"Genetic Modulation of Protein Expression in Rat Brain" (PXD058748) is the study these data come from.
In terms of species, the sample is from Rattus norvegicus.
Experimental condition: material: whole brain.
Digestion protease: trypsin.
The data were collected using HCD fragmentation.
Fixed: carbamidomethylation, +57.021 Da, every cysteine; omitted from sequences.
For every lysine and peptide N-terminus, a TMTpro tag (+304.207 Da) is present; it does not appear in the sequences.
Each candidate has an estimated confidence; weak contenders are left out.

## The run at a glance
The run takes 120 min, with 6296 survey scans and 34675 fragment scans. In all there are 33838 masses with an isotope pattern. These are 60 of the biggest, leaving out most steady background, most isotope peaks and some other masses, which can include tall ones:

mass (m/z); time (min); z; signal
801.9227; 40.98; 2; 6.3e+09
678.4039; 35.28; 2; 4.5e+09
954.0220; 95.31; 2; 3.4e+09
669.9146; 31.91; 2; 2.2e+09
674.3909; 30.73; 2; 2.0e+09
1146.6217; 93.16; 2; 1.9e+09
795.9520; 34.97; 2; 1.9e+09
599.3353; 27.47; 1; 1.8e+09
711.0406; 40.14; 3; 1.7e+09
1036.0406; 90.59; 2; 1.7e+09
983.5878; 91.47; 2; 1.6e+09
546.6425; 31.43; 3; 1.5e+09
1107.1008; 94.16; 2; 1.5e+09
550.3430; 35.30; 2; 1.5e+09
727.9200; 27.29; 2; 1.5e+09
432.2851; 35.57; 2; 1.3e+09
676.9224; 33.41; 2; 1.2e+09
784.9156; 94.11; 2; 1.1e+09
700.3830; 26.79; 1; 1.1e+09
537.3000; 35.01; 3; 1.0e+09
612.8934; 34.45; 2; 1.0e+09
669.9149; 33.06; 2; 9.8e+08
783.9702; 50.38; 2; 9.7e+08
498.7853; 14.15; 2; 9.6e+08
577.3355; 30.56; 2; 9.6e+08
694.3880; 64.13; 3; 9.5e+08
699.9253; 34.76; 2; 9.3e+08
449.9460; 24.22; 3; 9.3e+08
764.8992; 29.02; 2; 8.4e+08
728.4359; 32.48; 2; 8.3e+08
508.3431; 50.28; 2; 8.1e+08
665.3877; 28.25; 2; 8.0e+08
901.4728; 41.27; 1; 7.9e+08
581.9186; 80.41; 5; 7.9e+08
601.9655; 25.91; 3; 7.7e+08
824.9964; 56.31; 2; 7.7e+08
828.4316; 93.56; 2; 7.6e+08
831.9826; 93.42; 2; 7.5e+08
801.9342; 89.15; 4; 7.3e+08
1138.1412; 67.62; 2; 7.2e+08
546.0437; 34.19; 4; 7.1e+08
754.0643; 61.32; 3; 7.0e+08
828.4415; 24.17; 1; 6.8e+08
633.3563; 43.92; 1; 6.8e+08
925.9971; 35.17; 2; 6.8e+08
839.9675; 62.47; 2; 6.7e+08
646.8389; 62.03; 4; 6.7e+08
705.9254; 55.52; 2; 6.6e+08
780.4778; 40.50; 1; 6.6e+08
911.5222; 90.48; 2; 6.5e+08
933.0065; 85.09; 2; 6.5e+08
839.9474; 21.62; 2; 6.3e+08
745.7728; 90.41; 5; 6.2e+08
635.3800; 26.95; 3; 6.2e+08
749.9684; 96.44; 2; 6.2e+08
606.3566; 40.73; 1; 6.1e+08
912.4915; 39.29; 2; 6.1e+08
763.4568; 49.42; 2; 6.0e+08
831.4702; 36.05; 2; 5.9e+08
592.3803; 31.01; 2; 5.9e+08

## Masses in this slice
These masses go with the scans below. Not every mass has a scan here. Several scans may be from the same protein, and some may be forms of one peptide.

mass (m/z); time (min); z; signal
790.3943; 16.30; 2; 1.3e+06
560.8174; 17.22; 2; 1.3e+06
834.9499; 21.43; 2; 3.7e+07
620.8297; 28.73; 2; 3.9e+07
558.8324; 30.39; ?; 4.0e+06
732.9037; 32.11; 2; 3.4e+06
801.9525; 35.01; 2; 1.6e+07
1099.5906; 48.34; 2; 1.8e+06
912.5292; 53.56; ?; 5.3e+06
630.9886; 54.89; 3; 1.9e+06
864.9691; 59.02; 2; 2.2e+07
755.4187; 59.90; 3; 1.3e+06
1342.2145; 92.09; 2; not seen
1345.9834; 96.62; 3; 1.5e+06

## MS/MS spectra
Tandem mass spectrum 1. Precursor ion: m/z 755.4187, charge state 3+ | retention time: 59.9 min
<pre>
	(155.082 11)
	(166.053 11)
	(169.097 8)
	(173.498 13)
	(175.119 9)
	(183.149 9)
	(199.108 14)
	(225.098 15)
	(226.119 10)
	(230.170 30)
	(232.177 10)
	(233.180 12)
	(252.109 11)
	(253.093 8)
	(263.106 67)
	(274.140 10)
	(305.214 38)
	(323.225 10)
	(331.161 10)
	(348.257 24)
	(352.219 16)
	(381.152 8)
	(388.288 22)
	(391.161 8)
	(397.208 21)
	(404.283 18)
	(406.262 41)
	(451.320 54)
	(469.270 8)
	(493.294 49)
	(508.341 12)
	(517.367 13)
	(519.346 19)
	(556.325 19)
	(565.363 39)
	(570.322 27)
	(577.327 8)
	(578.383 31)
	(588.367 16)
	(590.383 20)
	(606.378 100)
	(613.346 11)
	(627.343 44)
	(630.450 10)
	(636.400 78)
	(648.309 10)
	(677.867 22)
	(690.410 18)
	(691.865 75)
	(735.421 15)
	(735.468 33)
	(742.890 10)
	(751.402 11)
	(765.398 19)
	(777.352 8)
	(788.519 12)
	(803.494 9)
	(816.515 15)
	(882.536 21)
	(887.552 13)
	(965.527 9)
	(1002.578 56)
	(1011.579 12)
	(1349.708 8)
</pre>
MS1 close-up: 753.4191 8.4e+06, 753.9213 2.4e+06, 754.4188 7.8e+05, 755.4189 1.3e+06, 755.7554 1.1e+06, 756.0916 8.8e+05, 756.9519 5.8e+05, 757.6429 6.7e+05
Candidate peptides:
  TSIPIADHNEFVANK (confidence 99%)
Source protein: AT hook containing transcription factor 1 (Ahctf1, A0A0G2K160)
Fragment assignments:
<pre>
	(155.082 11) "none"
	(166.053 11) "none"
	(169.097 8) "none"
	(173.498 13) "none"
	(175.119 9) "none"
	(183.149 9) "none"
	(199.108 14) "none"
	(225.098 15) "int. DH-CO"
	(226.119 10) "none"
	(230.170 30) "none"
	(232.177 10) "none"
	(233.180 12) "none"
	(252.109 11) "int. HN"
	(253.093 8) "int. DH"
	(263.106 67) "none"
	(274.140 10) "none"
	(305.214 38) "cleaved tag"
	(323.225 10) "none"
	(331.161 10) "none"
	(348.257 24) "none"
	(352.219 16) "none"
	(381.152 8) "int. HNE"
	(388.288 22) "none"
	(391.161 8) "int. NEF"
	(397.208 21) "int. PIAD"
	(404.283 18) "none"
	(406.262 41) "b_1"
	(451.320 54) "y_1"
	(469.270 8) "none"
	(493.294 49) "b_2"
	(508.341 12) "none"
	(517.367 13) "none"
	(519.346 19) "none"
	(556.325 19) "none"
	(565.363 39) "y_2"
	(570.322 27) "b_8 2+"
	(577.327 8) "none"
	(578.383 31) "a_3"
	(588.367 16) "b_3-H2O"
	(590.383 20) "none"
	(606.378 100) "b_3"
	(613.346 11) "none"
	(627.343 44) "b_9 2+"
	(630.450 10) "none"
	(636.400 78) "y_3"
	(648.309 10) "int. PIADHN"
	(677.867 22) "none"
	(690.410 18) "none"
	(691.865 75) "b_10 2+"
	(735.421 15) "none"
	(735.468 33) "y_4"
	(742.890 10) "none"
	(751.402 11) "none"
	(765.398 19) "b_11 2+"
	(777.352 8) "none"
	(788.519 12) "a_5"
	(803.494 9) "none"
	(816.515 15) "b_5"
	(882.536 21) "y_5"
	(887.552 13) "b_6"
	(965.527 9) "none"
	(1002.578 56) "b_7"
	(1011.579 12) "y_6"
	(1349.708 8) "none"
</pre>

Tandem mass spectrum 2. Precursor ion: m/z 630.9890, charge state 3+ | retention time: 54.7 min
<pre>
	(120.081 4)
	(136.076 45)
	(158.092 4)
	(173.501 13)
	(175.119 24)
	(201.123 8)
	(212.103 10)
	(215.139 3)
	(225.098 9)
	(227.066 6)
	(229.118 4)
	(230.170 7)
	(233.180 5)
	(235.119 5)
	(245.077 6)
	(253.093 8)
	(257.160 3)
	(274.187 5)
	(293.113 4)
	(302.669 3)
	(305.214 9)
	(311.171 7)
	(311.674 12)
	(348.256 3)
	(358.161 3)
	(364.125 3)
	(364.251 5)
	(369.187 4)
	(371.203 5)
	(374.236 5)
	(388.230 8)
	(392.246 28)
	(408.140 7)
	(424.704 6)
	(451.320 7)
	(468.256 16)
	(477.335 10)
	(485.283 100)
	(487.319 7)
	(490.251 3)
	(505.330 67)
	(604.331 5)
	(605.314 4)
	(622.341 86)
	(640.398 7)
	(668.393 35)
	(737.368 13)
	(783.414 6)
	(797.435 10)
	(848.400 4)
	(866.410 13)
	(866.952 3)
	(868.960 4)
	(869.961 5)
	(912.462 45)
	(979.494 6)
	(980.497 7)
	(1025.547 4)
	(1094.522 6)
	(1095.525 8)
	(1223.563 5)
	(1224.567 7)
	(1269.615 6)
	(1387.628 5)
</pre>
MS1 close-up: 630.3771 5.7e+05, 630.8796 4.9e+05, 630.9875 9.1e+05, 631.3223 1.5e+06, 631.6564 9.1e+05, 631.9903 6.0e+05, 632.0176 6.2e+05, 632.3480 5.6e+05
Candidate peptides:
  SLYEDLEDHPNVR (confidence 99%)
Source protein: von Hippel-Lindau disease tumor suppressor (Vhl, Q64259)
Fragment assignments:
<pre>
	(120.081 4) "none"
	(136.076 45) "Y immonium"
	(158.092 4) "y_1-NH3"
	(173.501 13) "none"
	(175.119 24) "y_1"
	(201.123 8) "int. DL-CO"
	(212.103 10) "int. PN"
	(215.139 3) "none"
	(225.098 9) "int. DH-CO"
	(227.066 6) "int. ED-H2O"
	(229.118 4) "int. DL"
	(230.170 7) "none"
	(233.180 5) "none"
	(235.119 5) "int. HP"
	(245.077 6) "int. ED"
	(253.093 8) "int. DH"
	(257.160 3) "y_2-NH3"
	(274.187 5) "y_2"
	(293.113 4) "int. YE"
	(302.669 3) "none"
	(305.214 9) "cleaved tag"
	(311.171 7) "int. PNV"
	(311.674 12) "y_5 2+"
	(348.256 3) "none"
	(358.161 3) "int. EDL"
	(364.125 3) "none"
	(364.251 5) "a_1"
	(369.187 4) "y_6 2+"
	(371.203 5) "y_3-NH3"
	(374.236 5) "none"
	(388.230 8) "y_3"
	(392.246 28) "b_1"
	(408.140 7) "int. YED"
	(424.704 6) "y_7-H2O 2+"
	(451.320 7) "none"
	(468.256 16) "y_4-NH3"
	(477.335 10) "a_2"
	(485.283 100) "y_4"
	(487.319 7) "b_2-H2O"
	(490.251 3) "y_8 2+"
	(505.330 67) "b_2"
	(604.331 5) "none"
	(605.314 4) "y_5-NH3"
	(622.341 86) "y_5"
	(640.398 7) "a_3"
	(668.393 35) "b_3"
	(737.368 13) "y_6"
	(783.414 6) "none"
	(797.435 10) "b_4"
	(848.400 4) "y_7-H2O"
	(866.410 13) "y_7"
	(866.952 3) "none"
	(868.960 4) "none"
	(869.961 5) "none"
	(912.462 45) "b_5"
	(979.494 6) "y_8"
	(980.497 7) "y_8 isotope"
	(1025.547 4) "b_6"
	(1094.522 6) "y_9"
	(1095.525 8) "y_9 isotope"
	(1223.563 5) "y_10"
	(1224.567 7) "y_10 isotope"
	(1269.615 6) "b_8"
	(1387.628 5) "none"
</pre>

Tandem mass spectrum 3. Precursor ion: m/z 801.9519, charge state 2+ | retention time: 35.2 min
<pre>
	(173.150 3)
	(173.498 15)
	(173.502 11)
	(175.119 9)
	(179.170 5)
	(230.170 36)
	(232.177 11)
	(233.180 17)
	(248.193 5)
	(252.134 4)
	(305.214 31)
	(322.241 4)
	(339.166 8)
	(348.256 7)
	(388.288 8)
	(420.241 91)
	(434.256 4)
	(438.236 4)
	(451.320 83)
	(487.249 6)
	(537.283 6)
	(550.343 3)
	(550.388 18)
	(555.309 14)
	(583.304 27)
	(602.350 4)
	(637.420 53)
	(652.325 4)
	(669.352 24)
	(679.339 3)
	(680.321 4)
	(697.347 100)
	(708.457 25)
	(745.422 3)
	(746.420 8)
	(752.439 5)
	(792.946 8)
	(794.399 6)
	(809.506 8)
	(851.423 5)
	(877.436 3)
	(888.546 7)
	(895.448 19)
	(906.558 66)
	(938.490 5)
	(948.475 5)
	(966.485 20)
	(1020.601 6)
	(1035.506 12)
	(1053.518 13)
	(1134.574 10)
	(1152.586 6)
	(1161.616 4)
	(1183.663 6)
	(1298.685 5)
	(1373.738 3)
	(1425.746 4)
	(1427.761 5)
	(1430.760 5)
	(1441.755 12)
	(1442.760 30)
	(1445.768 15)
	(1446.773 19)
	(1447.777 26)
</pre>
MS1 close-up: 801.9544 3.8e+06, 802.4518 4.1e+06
Candidate peptides:
  DYNPTASVK (confidence 99%)
Source protein: Hexokinase-1 (Hk1, P05708)
Fragment assignments:
<pre>
	(173.150 3) "none"
	(173.498 15) "none"
	(173.502 11) "none"
	(175.119 9) "none"
	(179.170 5) "none"
	(230.170 36) "none"
	(232.177 11) "none"
	(233.180 17) "none"
	(248.193 5) "none"
	(252.134 4) "none"
	(305.214 31) "cleaved tag"
	(322.241 4) "none"
	(339.166 8) "none"
	(348.256 7) "none"
	(388.288 8) "none"
	(420.241 91) "b_1"
	(434.256 4) "none"
	(438.236 4) "none"
	(451.320 83) "y_1"
	(487.249 6) "none"
	(537.283 6) "none"
	(550.343 3) "none"
	(550.388 18) "y_2"
	(555.309 14) "a_2"
	(583.304 27) "b_2"
	(602.350 4) "none"
	(637.420 53) "y_3"
	(652.325 4) "none"
	(669.352 24) "a_3"
	(679.339 3) "b_3-H2O"
	(680.321 4) "b_3-NH3"
	(697.347 100) "b_3"
	(708.457 25) "y_4"
	(745.422 3) "none"
	(746.420 8) "none"
	(752.439 5) "none"
	(792.946 8) "precursor-H2O 2+"
	(794.399 6) "b_4"
	(809.506 8) "y_5"
	(851.423 5) "none"
	(877.436 3) "b_5-H2O"
	(888.546 7) "y_6-H2O"
	(895.448 19) "b_5"
	(906.558 66) "y_6"
	(938.490 5) "a_6"
	(948.475 5) "b_6-H2O"
	(966.485 20) "b_6"
	(1020.601 6) "y_7"
	(1035.506 12) "b_7-H2O"
	(1053.518 13) "b_7"
	(1134.574 10) "b_8-H2O"
	(1152.586 6) "b_8"
	(1161.616 4) "none"
	(1183.663 6) "y_8"
	(1298.685 5) "none"
	(1373.738 3) "none"
	(1425.746 4) "none"
	(1427.761 5) "none"
	(1430.760 5) "none"
	(1441.755 12) "none"
	(1442.760 30) "none"
	(1445.768 15) "none"
	(1446.773 19) "none"
	(1447.777 26) "none"
</pre>

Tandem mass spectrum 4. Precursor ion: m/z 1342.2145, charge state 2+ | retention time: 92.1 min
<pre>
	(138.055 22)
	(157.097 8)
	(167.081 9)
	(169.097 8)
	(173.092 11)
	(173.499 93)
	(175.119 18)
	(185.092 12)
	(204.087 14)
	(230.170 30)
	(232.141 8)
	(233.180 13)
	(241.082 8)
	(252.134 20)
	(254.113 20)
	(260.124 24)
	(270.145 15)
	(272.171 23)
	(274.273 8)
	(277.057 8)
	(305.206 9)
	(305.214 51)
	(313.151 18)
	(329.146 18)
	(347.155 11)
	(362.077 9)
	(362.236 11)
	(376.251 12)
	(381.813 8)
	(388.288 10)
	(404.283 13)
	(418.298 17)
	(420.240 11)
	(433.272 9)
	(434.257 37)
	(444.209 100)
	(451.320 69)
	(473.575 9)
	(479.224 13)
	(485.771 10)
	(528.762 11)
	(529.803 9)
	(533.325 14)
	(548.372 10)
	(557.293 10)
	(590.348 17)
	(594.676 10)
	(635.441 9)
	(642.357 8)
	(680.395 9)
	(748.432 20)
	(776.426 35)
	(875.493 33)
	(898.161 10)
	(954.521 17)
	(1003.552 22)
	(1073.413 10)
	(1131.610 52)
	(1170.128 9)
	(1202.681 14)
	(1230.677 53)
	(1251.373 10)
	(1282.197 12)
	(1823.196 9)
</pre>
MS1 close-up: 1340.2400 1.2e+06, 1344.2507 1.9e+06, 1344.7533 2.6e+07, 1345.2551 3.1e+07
Candidate peptides:
  EVGWVQQVPNTTTLPATLPSSGP (confidence 99%)
Source protein: Cytoglobin (Cygb, Q921A4)
Fragment assignments:
<pre>
	(138.055 22) "none"
	(157.097 8) "none"
	(167.081 9) "none"
	(169.097 8) "none"
	(173.092 11) "y_2"
	(173.499 93) "none"
	(175.119 18) "none"
	(185.092 12) "none"
	(204.087 14) "none"
	(230.170 30) "none"
	(232.141 8) "none"
	(233.180 13) "none"
	(241.082 8) "none"
	(252.134 20) "int. PAT-H2O"
	(254.113 20) "none"
	(260.124 24) "y_3"
	(270.145 15) "int. PAT"
	(272.171 23) "none"
	(274.273 8) "none"
	(277.057 8) "none"
	(305.206 9) "none"
	(305.214 51) "cleaved tag"
	(313.151 18) "int. PNT"
	(329.146 18) "y_4-H2O"
	(347.155 11) "y_4"
	(362.077 9) "none"
	(362.236 11) "none"
	(376.251 12) "none"
	(381.813 8) "none"
	(388.288 10) "none"
	(404.283 13) "none"
	(418.298 17) "none"
	(420.240 11) "none"
	(433.272 9) "none"
	(434.257 37) "b_1"
	(444.209 100) "y_5"
	(451.320 69) "none"
	(473.575 9) "none"
	(479.224 13) "none"
	(485.771 10) "none"
	(528.762 11) "none"
	(529.803 9) "none"
	(533.325 14) "b_2"
	(548.372 10) "none"
	(557.293 10) "y_6"
	(590.348 17) "b_3"
	(594.676 10) "none"
	(635.441 9) "none"
	(642.357 8) "none"
	(680.395 9) "none"
	(748.432 20) "a_4"
	(776.426 35) "b_4"
	(875.493 33) "b_5"
	(898.161 10) "none"
	(954.521 17) "none"
	(1003.552 22) "b_6"
	(1073.413 10) "none"
	(1131.610 52) "b_7"
	(1170.128 9) "none"
	(1202.681 14) "a_8"
	(1230.677 53) "b_8"
	(1251.373 10) "none"
	(1282.197 12) "none"
	(1823.196 9) "none"
</pre>

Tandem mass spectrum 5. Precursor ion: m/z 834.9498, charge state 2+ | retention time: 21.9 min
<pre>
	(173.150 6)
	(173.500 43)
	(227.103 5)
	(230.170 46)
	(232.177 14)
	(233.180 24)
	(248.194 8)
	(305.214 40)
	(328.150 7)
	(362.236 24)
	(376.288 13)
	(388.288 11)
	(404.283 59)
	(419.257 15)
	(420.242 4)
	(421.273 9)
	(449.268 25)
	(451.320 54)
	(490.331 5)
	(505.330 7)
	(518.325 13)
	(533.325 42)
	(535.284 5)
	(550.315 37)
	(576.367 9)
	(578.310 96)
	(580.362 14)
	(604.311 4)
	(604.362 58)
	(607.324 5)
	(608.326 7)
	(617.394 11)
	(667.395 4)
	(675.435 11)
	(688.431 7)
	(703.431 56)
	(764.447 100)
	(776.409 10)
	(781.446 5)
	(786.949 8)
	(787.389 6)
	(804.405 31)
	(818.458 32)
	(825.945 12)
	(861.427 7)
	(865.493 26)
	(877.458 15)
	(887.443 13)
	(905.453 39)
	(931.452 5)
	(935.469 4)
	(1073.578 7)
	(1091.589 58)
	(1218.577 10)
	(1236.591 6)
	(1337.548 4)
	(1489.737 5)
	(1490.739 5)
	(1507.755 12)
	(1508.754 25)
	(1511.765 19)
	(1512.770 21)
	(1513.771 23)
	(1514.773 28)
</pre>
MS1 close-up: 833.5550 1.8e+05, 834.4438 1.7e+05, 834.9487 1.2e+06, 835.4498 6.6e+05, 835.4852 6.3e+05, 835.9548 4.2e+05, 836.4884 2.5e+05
Candidate peptides:
  GSEPETPSEK (confidence 99%)
Source protein: SRC kinase signaling inhibitor 1 (Srcin1, Q9QXY2)
Fragment assignments:
<pre>
	(173.150 6) "none"
	(173.500 43) "none"
	(227.103 5) "int. EP"
	(230.170 46) "none"
	(232.177 14) "none"
	(233.180 24) "none"
	(248.194 8) "none"
	(305.214 40) "cleaved tag"
	(328.150 7) "int. PET"
	(362.236 24) "b_1"
	(376.288 13) "none"
	(388.288 11) "none"
	(404.283 59) "none"
	(419.257 15) "none"
	(420.242 4) "none"
	(421.273 9) "a_2"
	(449.268 25) "b_2"
	(451.320 54) "y_1"
	(490.331 5) "none"
	(505.330 7) "none"
	(518.325 13) "none"
	(533.325 42) "none"
	(535.284 5) "none"
	(550.315 37) "a_3"
	(576.367 9) "none"
	(578.310 96) "b_3"
	(580.362 14) "y_2"
	(604.311 4) "none"
	(604.362 58) "none"
	(607.324 5) "none"
	(608.326 7) "none"
	(617.394 11) "none"
	(667.395 4) "y_3"
	(675.435 11) "none"
	(688.431 7) "none"
	(703.431 56) "none"
	(764.447 100) "y_4"
	(776.409 10) "a_5"
	(781.446 5) "none"
	(786.949 8) "none"
	(787.389 6) "none"
	(804.405 31) "b_5"
	(818.458 32) "none"
	(825.945 12) "precursor-H2O 2+"
	(861.427 7) "none"
	(865.493 26) "y_5"
	(877.458 15) "a_6"
	(887.443 13) "b_6-H2O"
	(905.453 39) "b_6"
	(931.452 5) "none"
	(935.469 4) "none"
	(1073.578 7) "y_7-H2O"
	(1091.589 58) "y_7"
	(1218.577 10) "b_9"
	(1236.591 6) "none"
	(1337.548 4) "none"
	(1489.737 5) "none"
	(1490.739 5) "none"
	(1507.755 12) "none"
	(1508.754 25) "none"
	(1511.765 19) "none"
	(1512.770 21) "none"
	(1513.771 23) "none"
	(1514.773 28) "none"
</pre>

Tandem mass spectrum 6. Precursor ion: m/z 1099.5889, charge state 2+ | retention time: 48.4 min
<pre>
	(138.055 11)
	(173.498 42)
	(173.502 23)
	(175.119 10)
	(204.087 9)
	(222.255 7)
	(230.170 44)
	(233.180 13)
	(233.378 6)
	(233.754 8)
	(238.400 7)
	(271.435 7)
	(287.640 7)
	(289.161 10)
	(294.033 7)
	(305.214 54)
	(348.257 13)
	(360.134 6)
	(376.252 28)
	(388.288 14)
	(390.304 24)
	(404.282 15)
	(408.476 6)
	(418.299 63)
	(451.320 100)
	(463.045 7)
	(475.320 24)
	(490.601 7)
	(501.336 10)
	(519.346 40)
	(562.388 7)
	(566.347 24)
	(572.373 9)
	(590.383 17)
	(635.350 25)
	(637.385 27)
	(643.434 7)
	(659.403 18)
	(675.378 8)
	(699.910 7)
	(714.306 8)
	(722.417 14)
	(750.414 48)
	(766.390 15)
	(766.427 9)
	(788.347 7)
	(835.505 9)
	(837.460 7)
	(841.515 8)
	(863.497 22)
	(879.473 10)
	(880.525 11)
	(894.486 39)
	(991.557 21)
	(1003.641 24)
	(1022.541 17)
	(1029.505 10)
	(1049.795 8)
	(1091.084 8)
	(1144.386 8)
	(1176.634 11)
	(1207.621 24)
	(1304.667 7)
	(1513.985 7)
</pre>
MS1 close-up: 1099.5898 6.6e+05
Candidate peptides:
  LTACLQGQQGAEADK (confidence 99%)
Source protein: Rho GTPase-activating protein 44 (Arhgap44, F1LQX4)
Fragment assignments:
<pre>
	(138.055 11) "none"
	(173.498 42) "none"
	(173.502 23) "none"
	(175.119 10) "none"
	(204.087 9) "none"
	(222.255 7) "none"
	(230.170 44) "none"
	(233.180 13) "none"
	(233.378 6) "none"
	(233.754 8) "none"
	(238.400 7) "none"
	(271.435 7) "none"
	(287.640 7) "none"
	(289.161 10) "none"
	(294.033 7) "none"
	(305.214 54) "cleaved tag"
	(348.257 13) "none"
	(360.134 6) "none"
	(376.252 28) "none"
	(388.288 14) "none"
	(390.304 24) "a_1"
	(404.282 15) "none"
	(408.476 6) "none"
	(418.299 63) "b_1"
	(451.320 100) "y_1"
	(463.045 7) "none"
	(475.320 24) "none"
	(490.601 7) "none"
	(501.336 10) "b_2-H2O"
	(519.346 40) "b_2"
	(562.388 7) "a_3"
	(566.347 24) "y_2"
	(572.373 9) "b_3-H2O"
	(590.383 17) "b_3"
	(635.350 25) "none"
	(637.385 27) "y_3"
	(643.434 7) "none"
	(659.403 18) "none"
	(675.378 8) "none"
	(699.910 7) "none"
	(714.306 8) "none"
	(722.417 14) "a_4"
	(750.414 48) "b_4"
	(766.390 15) "none"
	(766.427 9) "y_4"
	(788.347 7) "none"
	(835.505 9) "a_5"
	(837.460 7) "y_5"
	(841.515 8) "none"
	(863.497 22) "b_5"
	(879.473 10) "none"
	(880.525 11) "none"
	(894.486 39) "y_6"
	(991.557 21) "b_6"
	(1003.641 24) "none"
	(1022.541 17) "y_7"
	(1029.505 10) "none"
	(1049.795 8) "none"
	(1091.084 8) "precursor-NH3 2+"
	(1144.386 8) "none"
	(1176.634 11) "b_8"
	(1207.621 24) "y_9"
	(1304.667 7) "none"
	(1513.985 7) "none"
</pre>

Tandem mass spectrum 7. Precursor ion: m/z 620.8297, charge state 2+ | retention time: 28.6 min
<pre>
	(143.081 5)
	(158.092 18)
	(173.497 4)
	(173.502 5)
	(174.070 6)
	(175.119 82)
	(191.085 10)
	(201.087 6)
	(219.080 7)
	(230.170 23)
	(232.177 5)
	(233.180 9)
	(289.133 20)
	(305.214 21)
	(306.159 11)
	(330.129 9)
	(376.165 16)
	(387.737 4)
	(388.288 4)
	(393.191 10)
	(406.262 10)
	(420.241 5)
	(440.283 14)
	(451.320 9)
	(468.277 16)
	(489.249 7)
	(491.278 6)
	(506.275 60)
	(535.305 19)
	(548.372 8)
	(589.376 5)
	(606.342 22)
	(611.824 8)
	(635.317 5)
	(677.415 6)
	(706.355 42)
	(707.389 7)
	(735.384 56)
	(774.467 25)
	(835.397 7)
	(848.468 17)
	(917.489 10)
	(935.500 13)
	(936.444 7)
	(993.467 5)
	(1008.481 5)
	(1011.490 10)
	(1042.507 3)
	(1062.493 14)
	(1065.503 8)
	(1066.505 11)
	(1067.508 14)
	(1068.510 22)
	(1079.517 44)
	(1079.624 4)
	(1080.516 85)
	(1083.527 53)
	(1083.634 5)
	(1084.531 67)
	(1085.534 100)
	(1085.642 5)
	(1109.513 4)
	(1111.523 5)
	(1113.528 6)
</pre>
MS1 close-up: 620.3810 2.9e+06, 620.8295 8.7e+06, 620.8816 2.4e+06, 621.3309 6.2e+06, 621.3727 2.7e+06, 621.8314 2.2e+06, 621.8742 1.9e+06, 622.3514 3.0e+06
Candidate peptides:
  TEAELSMR (confidence 99%)
Source protein: SRC kinase signaling inhibitor 1 (Srcin1, Q9QXY2)
Fragment assignments:
<pre>
	(143.081 5) "none"
	(158.092 18) "y_1-NH3"
	(173.497 4) "none"
	(173.502 5) "none"
	(174.070 6) "none"
	(175.119 82) "y_1"
	(191.085 10) "none"
	(201.087 6) "none"
	(219.080 7) "none"
	(230.170 23) "none"
	(232.177 5) "none"
	(233.180 9) "none"
	(289.133 20) "y_2-NH3"
	(305.214 21) "cleaved tag"
	(306.159 11) "y_2"
	(330.129 9) "int. EAE"
	(376.165 16) "y_3-NH3"
	(387.737 4) "none"
	(388.288 4) "none"
	(393.191 10) "y_3"
	(406.262 10) "b_1"
	(420.241 5) "none"
	(440.283 14) "none"
	(451.320 9) "none"
	(468.277 16) "none"
	(489.249 7) "y_4-NH3"
	(491.278 6) "none"
	(506.275 60) "y_4"
	(535.305 19) "b_2"
	(548.372 8) "none"
	(589.376 5) "none"
	(606.342 22) "b_3"
	(611.824 8) "precursor-H2O 2+"
	(635.317 5) "y_5"
	(677.415 6) "none"
	(706.355 42) "y_6"
	(707.389 7) "a_4"
	(735.384 56) "b_4"
	(774.467 25) "none"
	(835.397 7) "y_7"
	(848.468 17) "b_5"
	(917.489 10) "b_6-H2O"
	(935.500 13) "b_6"
	(936.444 7) "none"
	(993.467 5) "none"
	(1008.481 5) "none"
	(1011.490 10) "none"
	(1042.507 3) "none"
	(1062.493 14) "none"
	(1065.503 8) "none"
	(1066.505 11) "none"
	(1067.508 14) "none"
	(1068.510 22) "none"
	(1079.517 44) "none"
	(1079.624 4) "none"
	(1080.516 85) "none"
	(1083.527 53) "none"
	(1083.634 5) "none"
	(1084.531 67) "none"
	(1085.534 100) "none"
	(1085.642 5) "none"
	(1109.513 4) "none"
	(1111.523 5) "none"
	(1113.528 6) "none"
</pre>

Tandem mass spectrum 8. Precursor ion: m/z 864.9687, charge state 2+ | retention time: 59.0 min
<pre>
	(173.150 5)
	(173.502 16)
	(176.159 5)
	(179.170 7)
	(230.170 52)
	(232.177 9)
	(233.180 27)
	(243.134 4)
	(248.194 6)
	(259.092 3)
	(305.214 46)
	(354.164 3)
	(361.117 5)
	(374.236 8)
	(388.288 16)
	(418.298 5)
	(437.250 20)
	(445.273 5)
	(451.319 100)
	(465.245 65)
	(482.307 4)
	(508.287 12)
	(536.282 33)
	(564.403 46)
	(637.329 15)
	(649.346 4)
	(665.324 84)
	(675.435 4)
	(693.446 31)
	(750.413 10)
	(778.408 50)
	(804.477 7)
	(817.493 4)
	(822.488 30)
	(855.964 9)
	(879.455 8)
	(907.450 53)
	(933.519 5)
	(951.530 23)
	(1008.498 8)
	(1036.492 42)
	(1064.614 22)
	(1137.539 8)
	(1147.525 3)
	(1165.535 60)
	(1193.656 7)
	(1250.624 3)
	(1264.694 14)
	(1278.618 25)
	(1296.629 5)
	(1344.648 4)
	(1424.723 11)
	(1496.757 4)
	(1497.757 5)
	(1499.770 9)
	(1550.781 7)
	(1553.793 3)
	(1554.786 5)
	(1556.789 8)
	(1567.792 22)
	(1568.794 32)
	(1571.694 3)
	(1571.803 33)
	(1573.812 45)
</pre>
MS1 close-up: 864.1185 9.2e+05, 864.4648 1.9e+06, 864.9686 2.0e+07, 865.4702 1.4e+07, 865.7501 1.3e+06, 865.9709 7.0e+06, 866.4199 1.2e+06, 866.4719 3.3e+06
Candidate peptides:
  CAELEEELK (confidence 99%)
Source protein: Tropomyosin alpha-1 chain (Tpm1, P04692)
Fragment assignments:
<pre>
	(173.150 5) "none"
	(173.502 16) "none"
	(176.159 5) "none"
	(179.170 7) "none"
	(230.170 52) "none"
	(232.177 9) "none"
	(233.180 27) "none"
	(243.134 4) "int. EL"
	(248.194 6) "none"
	(259.092 3) "int. EE"
	(305.214 46) "cleaved tag"
	(354.164 3) "none"
	(361.117 5) "none"
	(374.236 8) "none"
	(388.288 16) "none"
	(418.298 5) "none"
	(437.250 20) "a_1"
	(445.273 5) "none"
	(451.319 100) "y_1"
	(465.245 65) "b_1"
	(482.307 4) "none"
	(508.287 12) "a_2"
	(536.282 33) "b_2"
	(564.403 46) "y_2"
	(637.329 15) "a_3"
	(649.346 4) "none"
	(665.324 84) "b_3"
	(675.435 4) "y_3-H2O"
	(693.446 31) "y_3"
	(750.413 10) "a_4"
	(778.408 50) "b_4"
	(804.477 7) "y_4-H2O"
	(817.493 4) "none"
	(822.488 30) "y_4"
	(855.964 9) "precursor-H2O 2+"
	(879.455 8) "a_5"
	(907.450 53) "b_5"
	(933.519 5) "y_5-H2O"
	(951.530 23) "y_5"
	(1008.498 8) "a_6"
	(1036.492 42) "b_6"
	(1064.614 22) "y_6"
	(1137.539 8) "a_7"
	(1147.525 3) "b_7-H2O"
	(1165.535 60) "b_7"
	(1193.656 7) "y_7"
	(1250.624 3) "a_8"
	(1264.694 14) "y_8"
	(1278.618 25) "b_8"
	(1296.629 5) "none"
	(1344.648 4) "none"
	(1424.723 11) "none"
	(1496.757 4) "none"
	(1497.757 5) "none"
	(1499.770 9) "none"
	(1550.781 7) "none"
	(1553.793 3) "none"
	(1554.786 5) "none"
	(1556.789 8) "none"
	(1567.792 22) "none"
	(1568.794 32) "none"
	(1571.694 3) "none"
	(1571.803 33) "none"
	(1573.812 45) "none"
</pre>

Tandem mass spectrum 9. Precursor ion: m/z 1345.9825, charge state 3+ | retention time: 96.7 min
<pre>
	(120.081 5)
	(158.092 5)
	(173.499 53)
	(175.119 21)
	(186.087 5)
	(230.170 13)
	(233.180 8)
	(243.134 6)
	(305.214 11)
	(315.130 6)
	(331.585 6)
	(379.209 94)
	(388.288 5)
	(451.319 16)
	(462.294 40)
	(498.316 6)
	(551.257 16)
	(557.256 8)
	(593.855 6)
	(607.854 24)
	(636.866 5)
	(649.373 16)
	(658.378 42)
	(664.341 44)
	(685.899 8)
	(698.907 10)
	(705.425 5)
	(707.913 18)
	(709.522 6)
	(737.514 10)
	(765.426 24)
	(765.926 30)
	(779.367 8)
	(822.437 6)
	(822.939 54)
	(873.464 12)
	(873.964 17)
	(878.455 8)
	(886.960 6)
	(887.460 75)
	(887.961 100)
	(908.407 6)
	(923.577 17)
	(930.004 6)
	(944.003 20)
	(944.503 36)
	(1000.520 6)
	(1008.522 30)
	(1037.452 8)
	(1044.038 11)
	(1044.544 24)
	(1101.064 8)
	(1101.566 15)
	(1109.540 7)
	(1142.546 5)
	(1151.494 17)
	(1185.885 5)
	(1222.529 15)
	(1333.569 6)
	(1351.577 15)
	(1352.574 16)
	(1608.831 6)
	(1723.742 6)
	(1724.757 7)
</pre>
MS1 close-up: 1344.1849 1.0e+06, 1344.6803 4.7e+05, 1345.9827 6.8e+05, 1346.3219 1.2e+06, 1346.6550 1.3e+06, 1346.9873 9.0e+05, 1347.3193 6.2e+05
Candidate peptides:
  KADYQTVDDEIEANIEEIEANEEDIGDGFR (confidence 99%)
Source protein: Calpain-2 catalytic subunit (Capn2, Q07009)
Fragment assignments:
<pre>
	(120.081 5) "F immonium"
	(158.092 5) "y_1-NH3"
	(173.499 53) "none"
	(175.119 21) "y_1"
	(186.087 5) "int. AN"
	(230.170 13) "none"
	(233.180 8) "none"
	(243.134 6) "int. EI"
	(305.214 11) "cleaved tag"
	(315.130 6) "int. EAN"
	(331.585 6) "none"
	(379.209 94) "y_3"
	(388.288 5) "none"
	(451.319 16) "none"
	(462.294 40) "b_3 2+"
	(498.316 6) "none"
	(551.257 16) "y_5"
	(557.256 8) "none"
	(593.855 6) "none"
	(607.854 24) "b_5 2+"
	(636.866 5) "none"
	(649.373 16) "b_6-H2O 2+"
	(658.378 42) "b_6 2+"
	(664.341 44) "y_6"
	(685.899 8) "none"
	(698.907 10) "b_7-H2O 2+"
	(705.425 5) "none"
	(707.913 18) "b_7 2+"
	(709.522 6) "a_1"
	(737.514 10) "b_1"
	(765.426 24) "b_8 2+"
	(765.926 30) "b_8 2+ isotope"
	(779.367 8) "y_7"
	(822.437 6) "none"
	(822.939 54) "b_9 2+"
	(873.464 12) "none"
	(873.964 17) "none"
	(878.455 8) "b_10-H2O 2+"
	(886.960 6) "none"
	(887.460 75) "b_10 2+"
	(887.961 100) "b_10 2+ isotope"
	(908.407 6) "y_8"
	(923.577 17) "b_3"
	(930.004 6) "none"
	(944.003 20) "b_11 2+"
	(944.503 36) "b_11 2+ isotope"
	(1000.520 6) "none"
	(1008.522 30) "b_12 2+"
	(1037.452 8) "y_9"
	(1044.038 11) "b_13 2+"
	(1044.544 24) "b_13 2+ isotope"
	(1101.064 8) "b_14 2+"
	(1101.566 15) "b_14 2+ isotope"
	(1109.540 7) "none"
	(1142.546 5) "none"
	(1151.494 17) "y_10"
	(1185.885 5) "none"
	(1222.529 15) "y_11"
	(1333.569 6) "y_12-H2O"
	(1351.577 15) "y_12"
	(1352.574 16) "y_12 isotope"
	(1608.831 6) "none"
	(1723.742 6) "none"
	(1724.757 7) "none"
</pre>

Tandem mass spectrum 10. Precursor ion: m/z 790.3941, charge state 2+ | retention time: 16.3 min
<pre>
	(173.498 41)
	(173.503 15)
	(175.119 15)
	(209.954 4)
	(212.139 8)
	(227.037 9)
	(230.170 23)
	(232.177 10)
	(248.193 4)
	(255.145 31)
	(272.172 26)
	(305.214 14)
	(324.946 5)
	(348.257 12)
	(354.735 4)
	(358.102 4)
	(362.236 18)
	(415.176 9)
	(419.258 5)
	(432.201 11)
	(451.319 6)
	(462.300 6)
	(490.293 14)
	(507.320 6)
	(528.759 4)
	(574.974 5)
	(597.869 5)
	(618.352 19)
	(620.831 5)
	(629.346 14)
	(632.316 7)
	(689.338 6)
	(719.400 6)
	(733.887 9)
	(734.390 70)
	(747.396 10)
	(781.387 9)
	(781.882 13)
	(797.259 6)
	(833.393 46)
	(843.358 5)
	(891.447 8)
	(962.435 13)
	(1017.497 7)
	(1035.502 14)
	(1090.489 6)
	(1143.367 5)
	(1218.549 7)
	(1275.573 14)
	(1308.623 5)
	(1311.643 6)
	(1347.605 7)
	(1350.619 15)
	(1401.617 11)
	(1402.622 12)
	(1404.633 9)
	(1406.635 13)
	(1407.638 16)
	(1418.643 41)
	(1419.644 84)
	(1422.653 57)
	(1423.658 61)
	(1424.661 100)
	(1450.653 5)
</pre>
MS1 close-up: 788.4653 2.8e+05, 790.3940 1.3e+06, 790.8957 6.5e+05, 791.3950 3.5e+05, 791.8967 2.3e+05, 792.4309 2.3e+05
Candidate peptides:
  GQQEGSGSLCPR (confidence 99%)
Source protein: RCG45278, isoform CRA_a (Jcad, A6K9F8)
Fragment assignments:
<pre>
	(173.498 41) "none"
	(173.503 15) "none"
	(175.119 15) "y_1"
	(209.954 4) "none"
	(212.139 8) "none"
	(227.037 9) "none"
	(230.170 23) "none"
	(232.177 10) "none"
	(248.193 4) "none"
	(255.145 31) "y_2-NH3"
	(272.172 26) "y_2"
	(305.214 14) "cleaved tag"
	(324.946 5) "none"
	(348.257 12) "none"
	(354.735 4) "none"
	(358.102 4) "none"
	(362.236 18) "b_1"
	(415.176 9) "y_3-NH3"
	(419.258 5) "none"
	(432.201 11) "y_3"
	(451.319 6) "none"
	(462.300 6) "a_2"
	(490.293 14) "b_2"
	(507.320 6) "none"
	(528.759 4) "none"
	(574.974 5) "none"
	(597.869 5) "none"
	(618.352 19) "b_3"
	(620.831 5) "none"
	(629.346 14) "none"
	(632.316 7) "y_5"
	(689.338 6) "y_6"
	(719.400 6) "a_4"
	(733.887 9) "none"
	(734.390 70) "none"
	(747.396 10) "b_4"
	(781.387 9) "precursor-H2O 2+"
	(781.882 13) "precursor-NH3 2+"
	(797.259 6) "none"
	(833.393 46) "y_8"
	(843.358 5) "none"
	(891.447 8) "b_6"
	(962.435 13) "y_9"
	(1017.497 7) "b_8-H2O"
	(1035.502 14) "b_8"
	(1090.489 6) "y_10"
	(1143.367 5) "none"
	(1218.549 7) "y_11"
	(1275.573 14) "none"
	(1308.623 5) "b_10"
	(1311.643 6) "none"
	(1347.605 7) "none"
	(1350.619 15) "none"
	(1401.617 11) "none"
	(1402.622 12) "none"
	(1404.633 9) "none"
	(1406.635 13) "none"
	(1407.638 16) "none"
	(1418.643 41) "none"
	(1419.644 84) "none"
	(1422.653 57) "none"
	(1423.658 61) "none"
	(1424.661 100) "none"
	(1450.653 5) "none"
</pre>

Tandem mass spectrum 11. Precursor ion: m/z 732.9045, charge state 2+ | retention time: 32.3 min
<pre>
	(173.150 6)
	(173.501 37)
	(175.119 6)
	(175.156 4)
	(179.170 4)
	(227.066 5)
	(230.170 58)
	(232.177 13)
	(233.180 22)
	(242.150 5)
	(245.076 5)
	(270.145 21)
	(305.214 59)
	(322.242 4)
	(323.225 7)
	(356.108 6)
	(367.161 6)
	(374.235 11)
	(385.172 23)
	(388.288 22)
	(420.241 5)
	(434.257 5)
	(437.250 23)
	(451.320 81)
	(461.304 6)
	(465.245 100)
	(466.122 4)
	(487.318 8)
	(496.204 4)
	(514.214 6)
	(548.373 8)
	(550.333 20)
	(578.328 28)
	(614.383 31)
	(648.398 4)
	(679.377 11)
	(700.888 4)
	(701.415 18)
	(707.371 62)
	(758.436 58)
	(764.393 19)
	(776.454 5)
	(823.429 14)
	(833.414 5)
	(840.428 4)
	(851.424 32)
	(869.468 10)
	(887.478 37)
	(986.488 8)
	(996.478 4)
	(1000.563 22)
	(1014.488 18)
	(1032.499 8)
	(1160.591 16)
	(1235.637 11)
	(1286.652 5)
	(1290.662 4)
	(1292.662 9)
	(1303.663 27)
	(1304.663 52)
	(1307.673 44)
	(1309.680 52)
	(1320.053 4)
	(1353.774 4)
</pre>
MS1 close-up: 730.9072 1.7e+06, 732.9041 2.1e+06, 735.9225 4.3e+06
Candidate peptides:
  CIEGSYK (confidence 99%)
Source protein: Attractin (Atrn, Q99J86)
Fragment assignments:
<pre>
	(173.150 6) "none"
	(173.501 37) "none"
	(175.119 6) "none"
	(175.156 4) "none"
	(179.170 4) "none"
	(227.066 5) "none"
	(230.170 58) "none"
	(232.177 13) "none"
	(233.180 22) "none"
	(242.150 5) "none"
	(245.076 5) "none"
	(270.145 21) "none"
	(305.214 59) "cleaved tag"
	(322.242 4) "none"
	(323.225 7) "none"
	(356.108 6) "none"
	(367.161 6) "none"
	(374.235 11) "none"
	(385.172 23) "none"
	(388.288 22) "none"
	(420.241 5) "none"
	(434.257 5) "none"
	(437.250 23) "a_1"
	(451.320 81) "y_1"
	(461.304 6) "none"
	(465.245 100) "b_1"
	(466.122 4) "none"
	(487.318 8) "none"
	(496.204 4) "none"
	(514.214 6) "none"
	(548.373 8) "none"
	(550.333 20) "a_2"
	(578.328 28) "b_2"
	(614.383 31) "y_2"
	(648.398 4) "none"
	(679.377 11) "a_3"
	(700.888 4) "none"
	(701.415 18) "y_3"
	(707.371 62) "b_3"
	(758.436 58) "y_4"
	(764.393 19) "b_4"
	(776.454 5) "none"
	(823.429 14) "a_5"
	(833.414 5) "b_5-H2O"
	(840.428 4) "none"
	(851.424 32) "b_5"
	(869.468 10) "y_5-H2O"
	(887.478 37) "y_5"
	(986.488 8) "a_6"
	(996.478 4) "b_6-H2O"
	(1000.563 22) "y_6"
	(1014.488 18) "b_6"
	(1032.499 8) "none"
	(1160.591 16) "none"
	(1235.637 11) "none"
	(1286.652 5) "none"
	(1290.662 4) "none"
	(1292.662 9) "none"
	(1303.663 27) "none"
	(1304.663 52) "none"
	(1307.673 44) "none"
	(1309.680 52) "none"
	(1320.053 4) "none"
	(1353.774 4) "none"
</pre>

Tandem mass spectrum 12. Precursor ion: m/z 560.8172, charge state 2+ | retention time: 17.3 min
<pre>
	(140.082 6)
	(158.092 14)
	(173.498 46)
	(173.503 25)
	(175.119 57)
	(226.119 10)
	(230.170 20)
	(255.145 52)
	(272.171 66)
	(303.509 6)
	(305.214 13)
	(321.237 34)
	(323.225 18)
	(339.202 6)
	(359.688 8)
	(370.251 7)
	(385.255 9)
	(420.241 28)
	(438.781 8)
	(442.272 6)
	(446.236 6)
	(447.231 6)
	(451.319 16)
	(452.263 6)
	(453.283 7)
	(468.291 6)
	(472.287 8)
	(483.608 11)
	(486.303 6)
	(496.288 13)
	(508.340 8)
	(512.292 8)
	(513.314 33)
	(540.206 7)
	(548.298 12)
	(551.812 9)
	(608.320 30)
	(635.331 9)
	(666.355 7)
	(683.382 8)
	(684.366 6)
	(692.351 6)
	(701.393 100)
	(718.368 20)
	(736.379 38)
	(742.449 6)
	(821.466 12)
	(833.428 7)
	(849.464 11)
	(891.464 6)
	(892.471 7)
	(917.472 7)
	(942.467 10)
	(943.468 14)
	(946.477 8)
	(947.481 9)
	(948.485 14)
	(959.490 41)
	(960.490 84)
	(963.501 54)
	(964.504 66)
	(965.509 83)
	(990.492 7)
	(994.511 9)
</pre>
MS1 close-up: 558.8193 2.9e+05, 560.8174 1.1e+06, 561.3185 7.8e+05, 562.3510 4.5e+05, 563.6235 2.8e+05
Candidate peptides:
  DQSTIPR (confidence 99%)
Source protein: Serine/threonine-protein kinase SMG1 (Smg1, A0A8I6GK52)
Fragment assignments:
<pre>
	(140.082 6) "none"
	(158.092 14) "y_1-NH3"
	(173.498 46) "none"
	(173.503 25) "none"
	(175.119 57) "y_1"
	(226.119 10) "none"
	(230.170 20) "none"
	(255.145 52) "y_2-NH3"
	(272.171 66) "y_2"
	(303.509 6) "none"
	(305.214 13) "cleaved tag"
	(321.237 34) "none"
	(323.225 18) "none"
	(339.202 6) "none"
	(359.688 8) "none"
	(370.251 7) "none"
	(385.255 9) "y_3"
	(420.241 28) "b_1"
	(438.781 8) "none"
	(442.272 6) "none"
	(446.236 6) "none"
	(447.231 6) "none"
	(451.319 16) "none"
	(452.263 6) "none"
	(453.283 7) "none"
	(468.291 6) "y_4-H2O"
	(472.287 8) "none"
	(483.608 11) "none"
	(486.303 6) "y_4"
	(496.288 13) "none"
	(508.340 8) "none"
	(512.292 8) "none"
	(513.314 33) "none"
	(540.206 7) "none"
	(548.298 12) "b_2"
	(551.812 9) "precursor-H2O 2+"
	(608.320 30) "none"
	(635.331 9) "b_3"
	(666.355 7) "none"
	(683.382 8) "y_6-H2O"
	(684.366 6) "y_6-NH3"
	(692.351 6) "none"
	(701.393 100) "y_6"
	(718.368 20) "b_4-H2O"
	(736.379 38) "b_4"
	(742.449 6) "none"
	(821.466 12) "a_5"
	(833.428 7) "none"
	(849.464 11) "b_5"
	(891.464 6) "none"
	(892.471 7) "none"
	(917.472 7) "none"
	(942.467 10) "none"
	(943.468 14) "none"
	(946.477 8) "none"
	(947.481 9) "none"
	(948.485 14) "none"
	(959.490 41) "none"
	(960.490 84) "none"
	(963.501 54) "none"
	(964.504 66) "none"
	(965.509 83) "none"
	(990.492 7) "none"
	(994.511 9) "none"
</pre>

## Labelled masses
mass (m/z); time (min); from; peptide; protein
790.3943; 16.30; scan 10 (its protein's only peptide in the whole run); GQQEGSGSLCPR; Jcad (rests on one peptide)
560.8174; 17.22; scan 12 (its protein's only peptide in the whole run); DQSTIPR; Smg1 (rests on one peptide)
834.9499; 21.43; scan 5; GSEPETPSEK; Srcin1
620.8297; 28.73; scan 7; TEAELSMR; Srcin1
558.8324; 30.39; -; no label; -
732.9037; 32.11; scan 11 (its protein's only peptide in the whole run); CIEGSYK; Atrn (rests on one peptide)
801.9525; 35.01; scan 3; DYNPTASVK; Hk1
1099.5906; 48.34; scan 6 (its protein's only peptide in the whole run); LTACLQGQQGAEADK; Arhgap44 (rests on one peptide)
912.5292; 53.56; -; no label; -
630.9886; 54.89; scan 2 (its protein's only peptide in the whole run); SLYEDLEDHPNVR; Vhl (rests on one peptide)
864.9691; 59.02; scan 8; CAELEEELK; Tpm1
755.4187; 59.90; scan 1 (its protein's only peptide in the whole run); TSIPIADHNEFVANK; Ahctf1 (rests on one peptide)
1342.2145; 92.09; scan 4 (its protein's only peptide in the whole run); EVGWVQQVPNTTTLPATLPSSGP; Cygb (rests on one peptide)
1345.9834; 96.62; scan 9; KADYQTVDDEIEANIEEIEANEEDIGDGFR; Capn2

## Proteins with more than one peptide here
- Scans 5 and 7: 2 peptides of SRC kinase signaling inhibitor 1 (Srcin1, Q9QXY2). These scans cover residues 624-633 and 723-730 of its 1197 residues.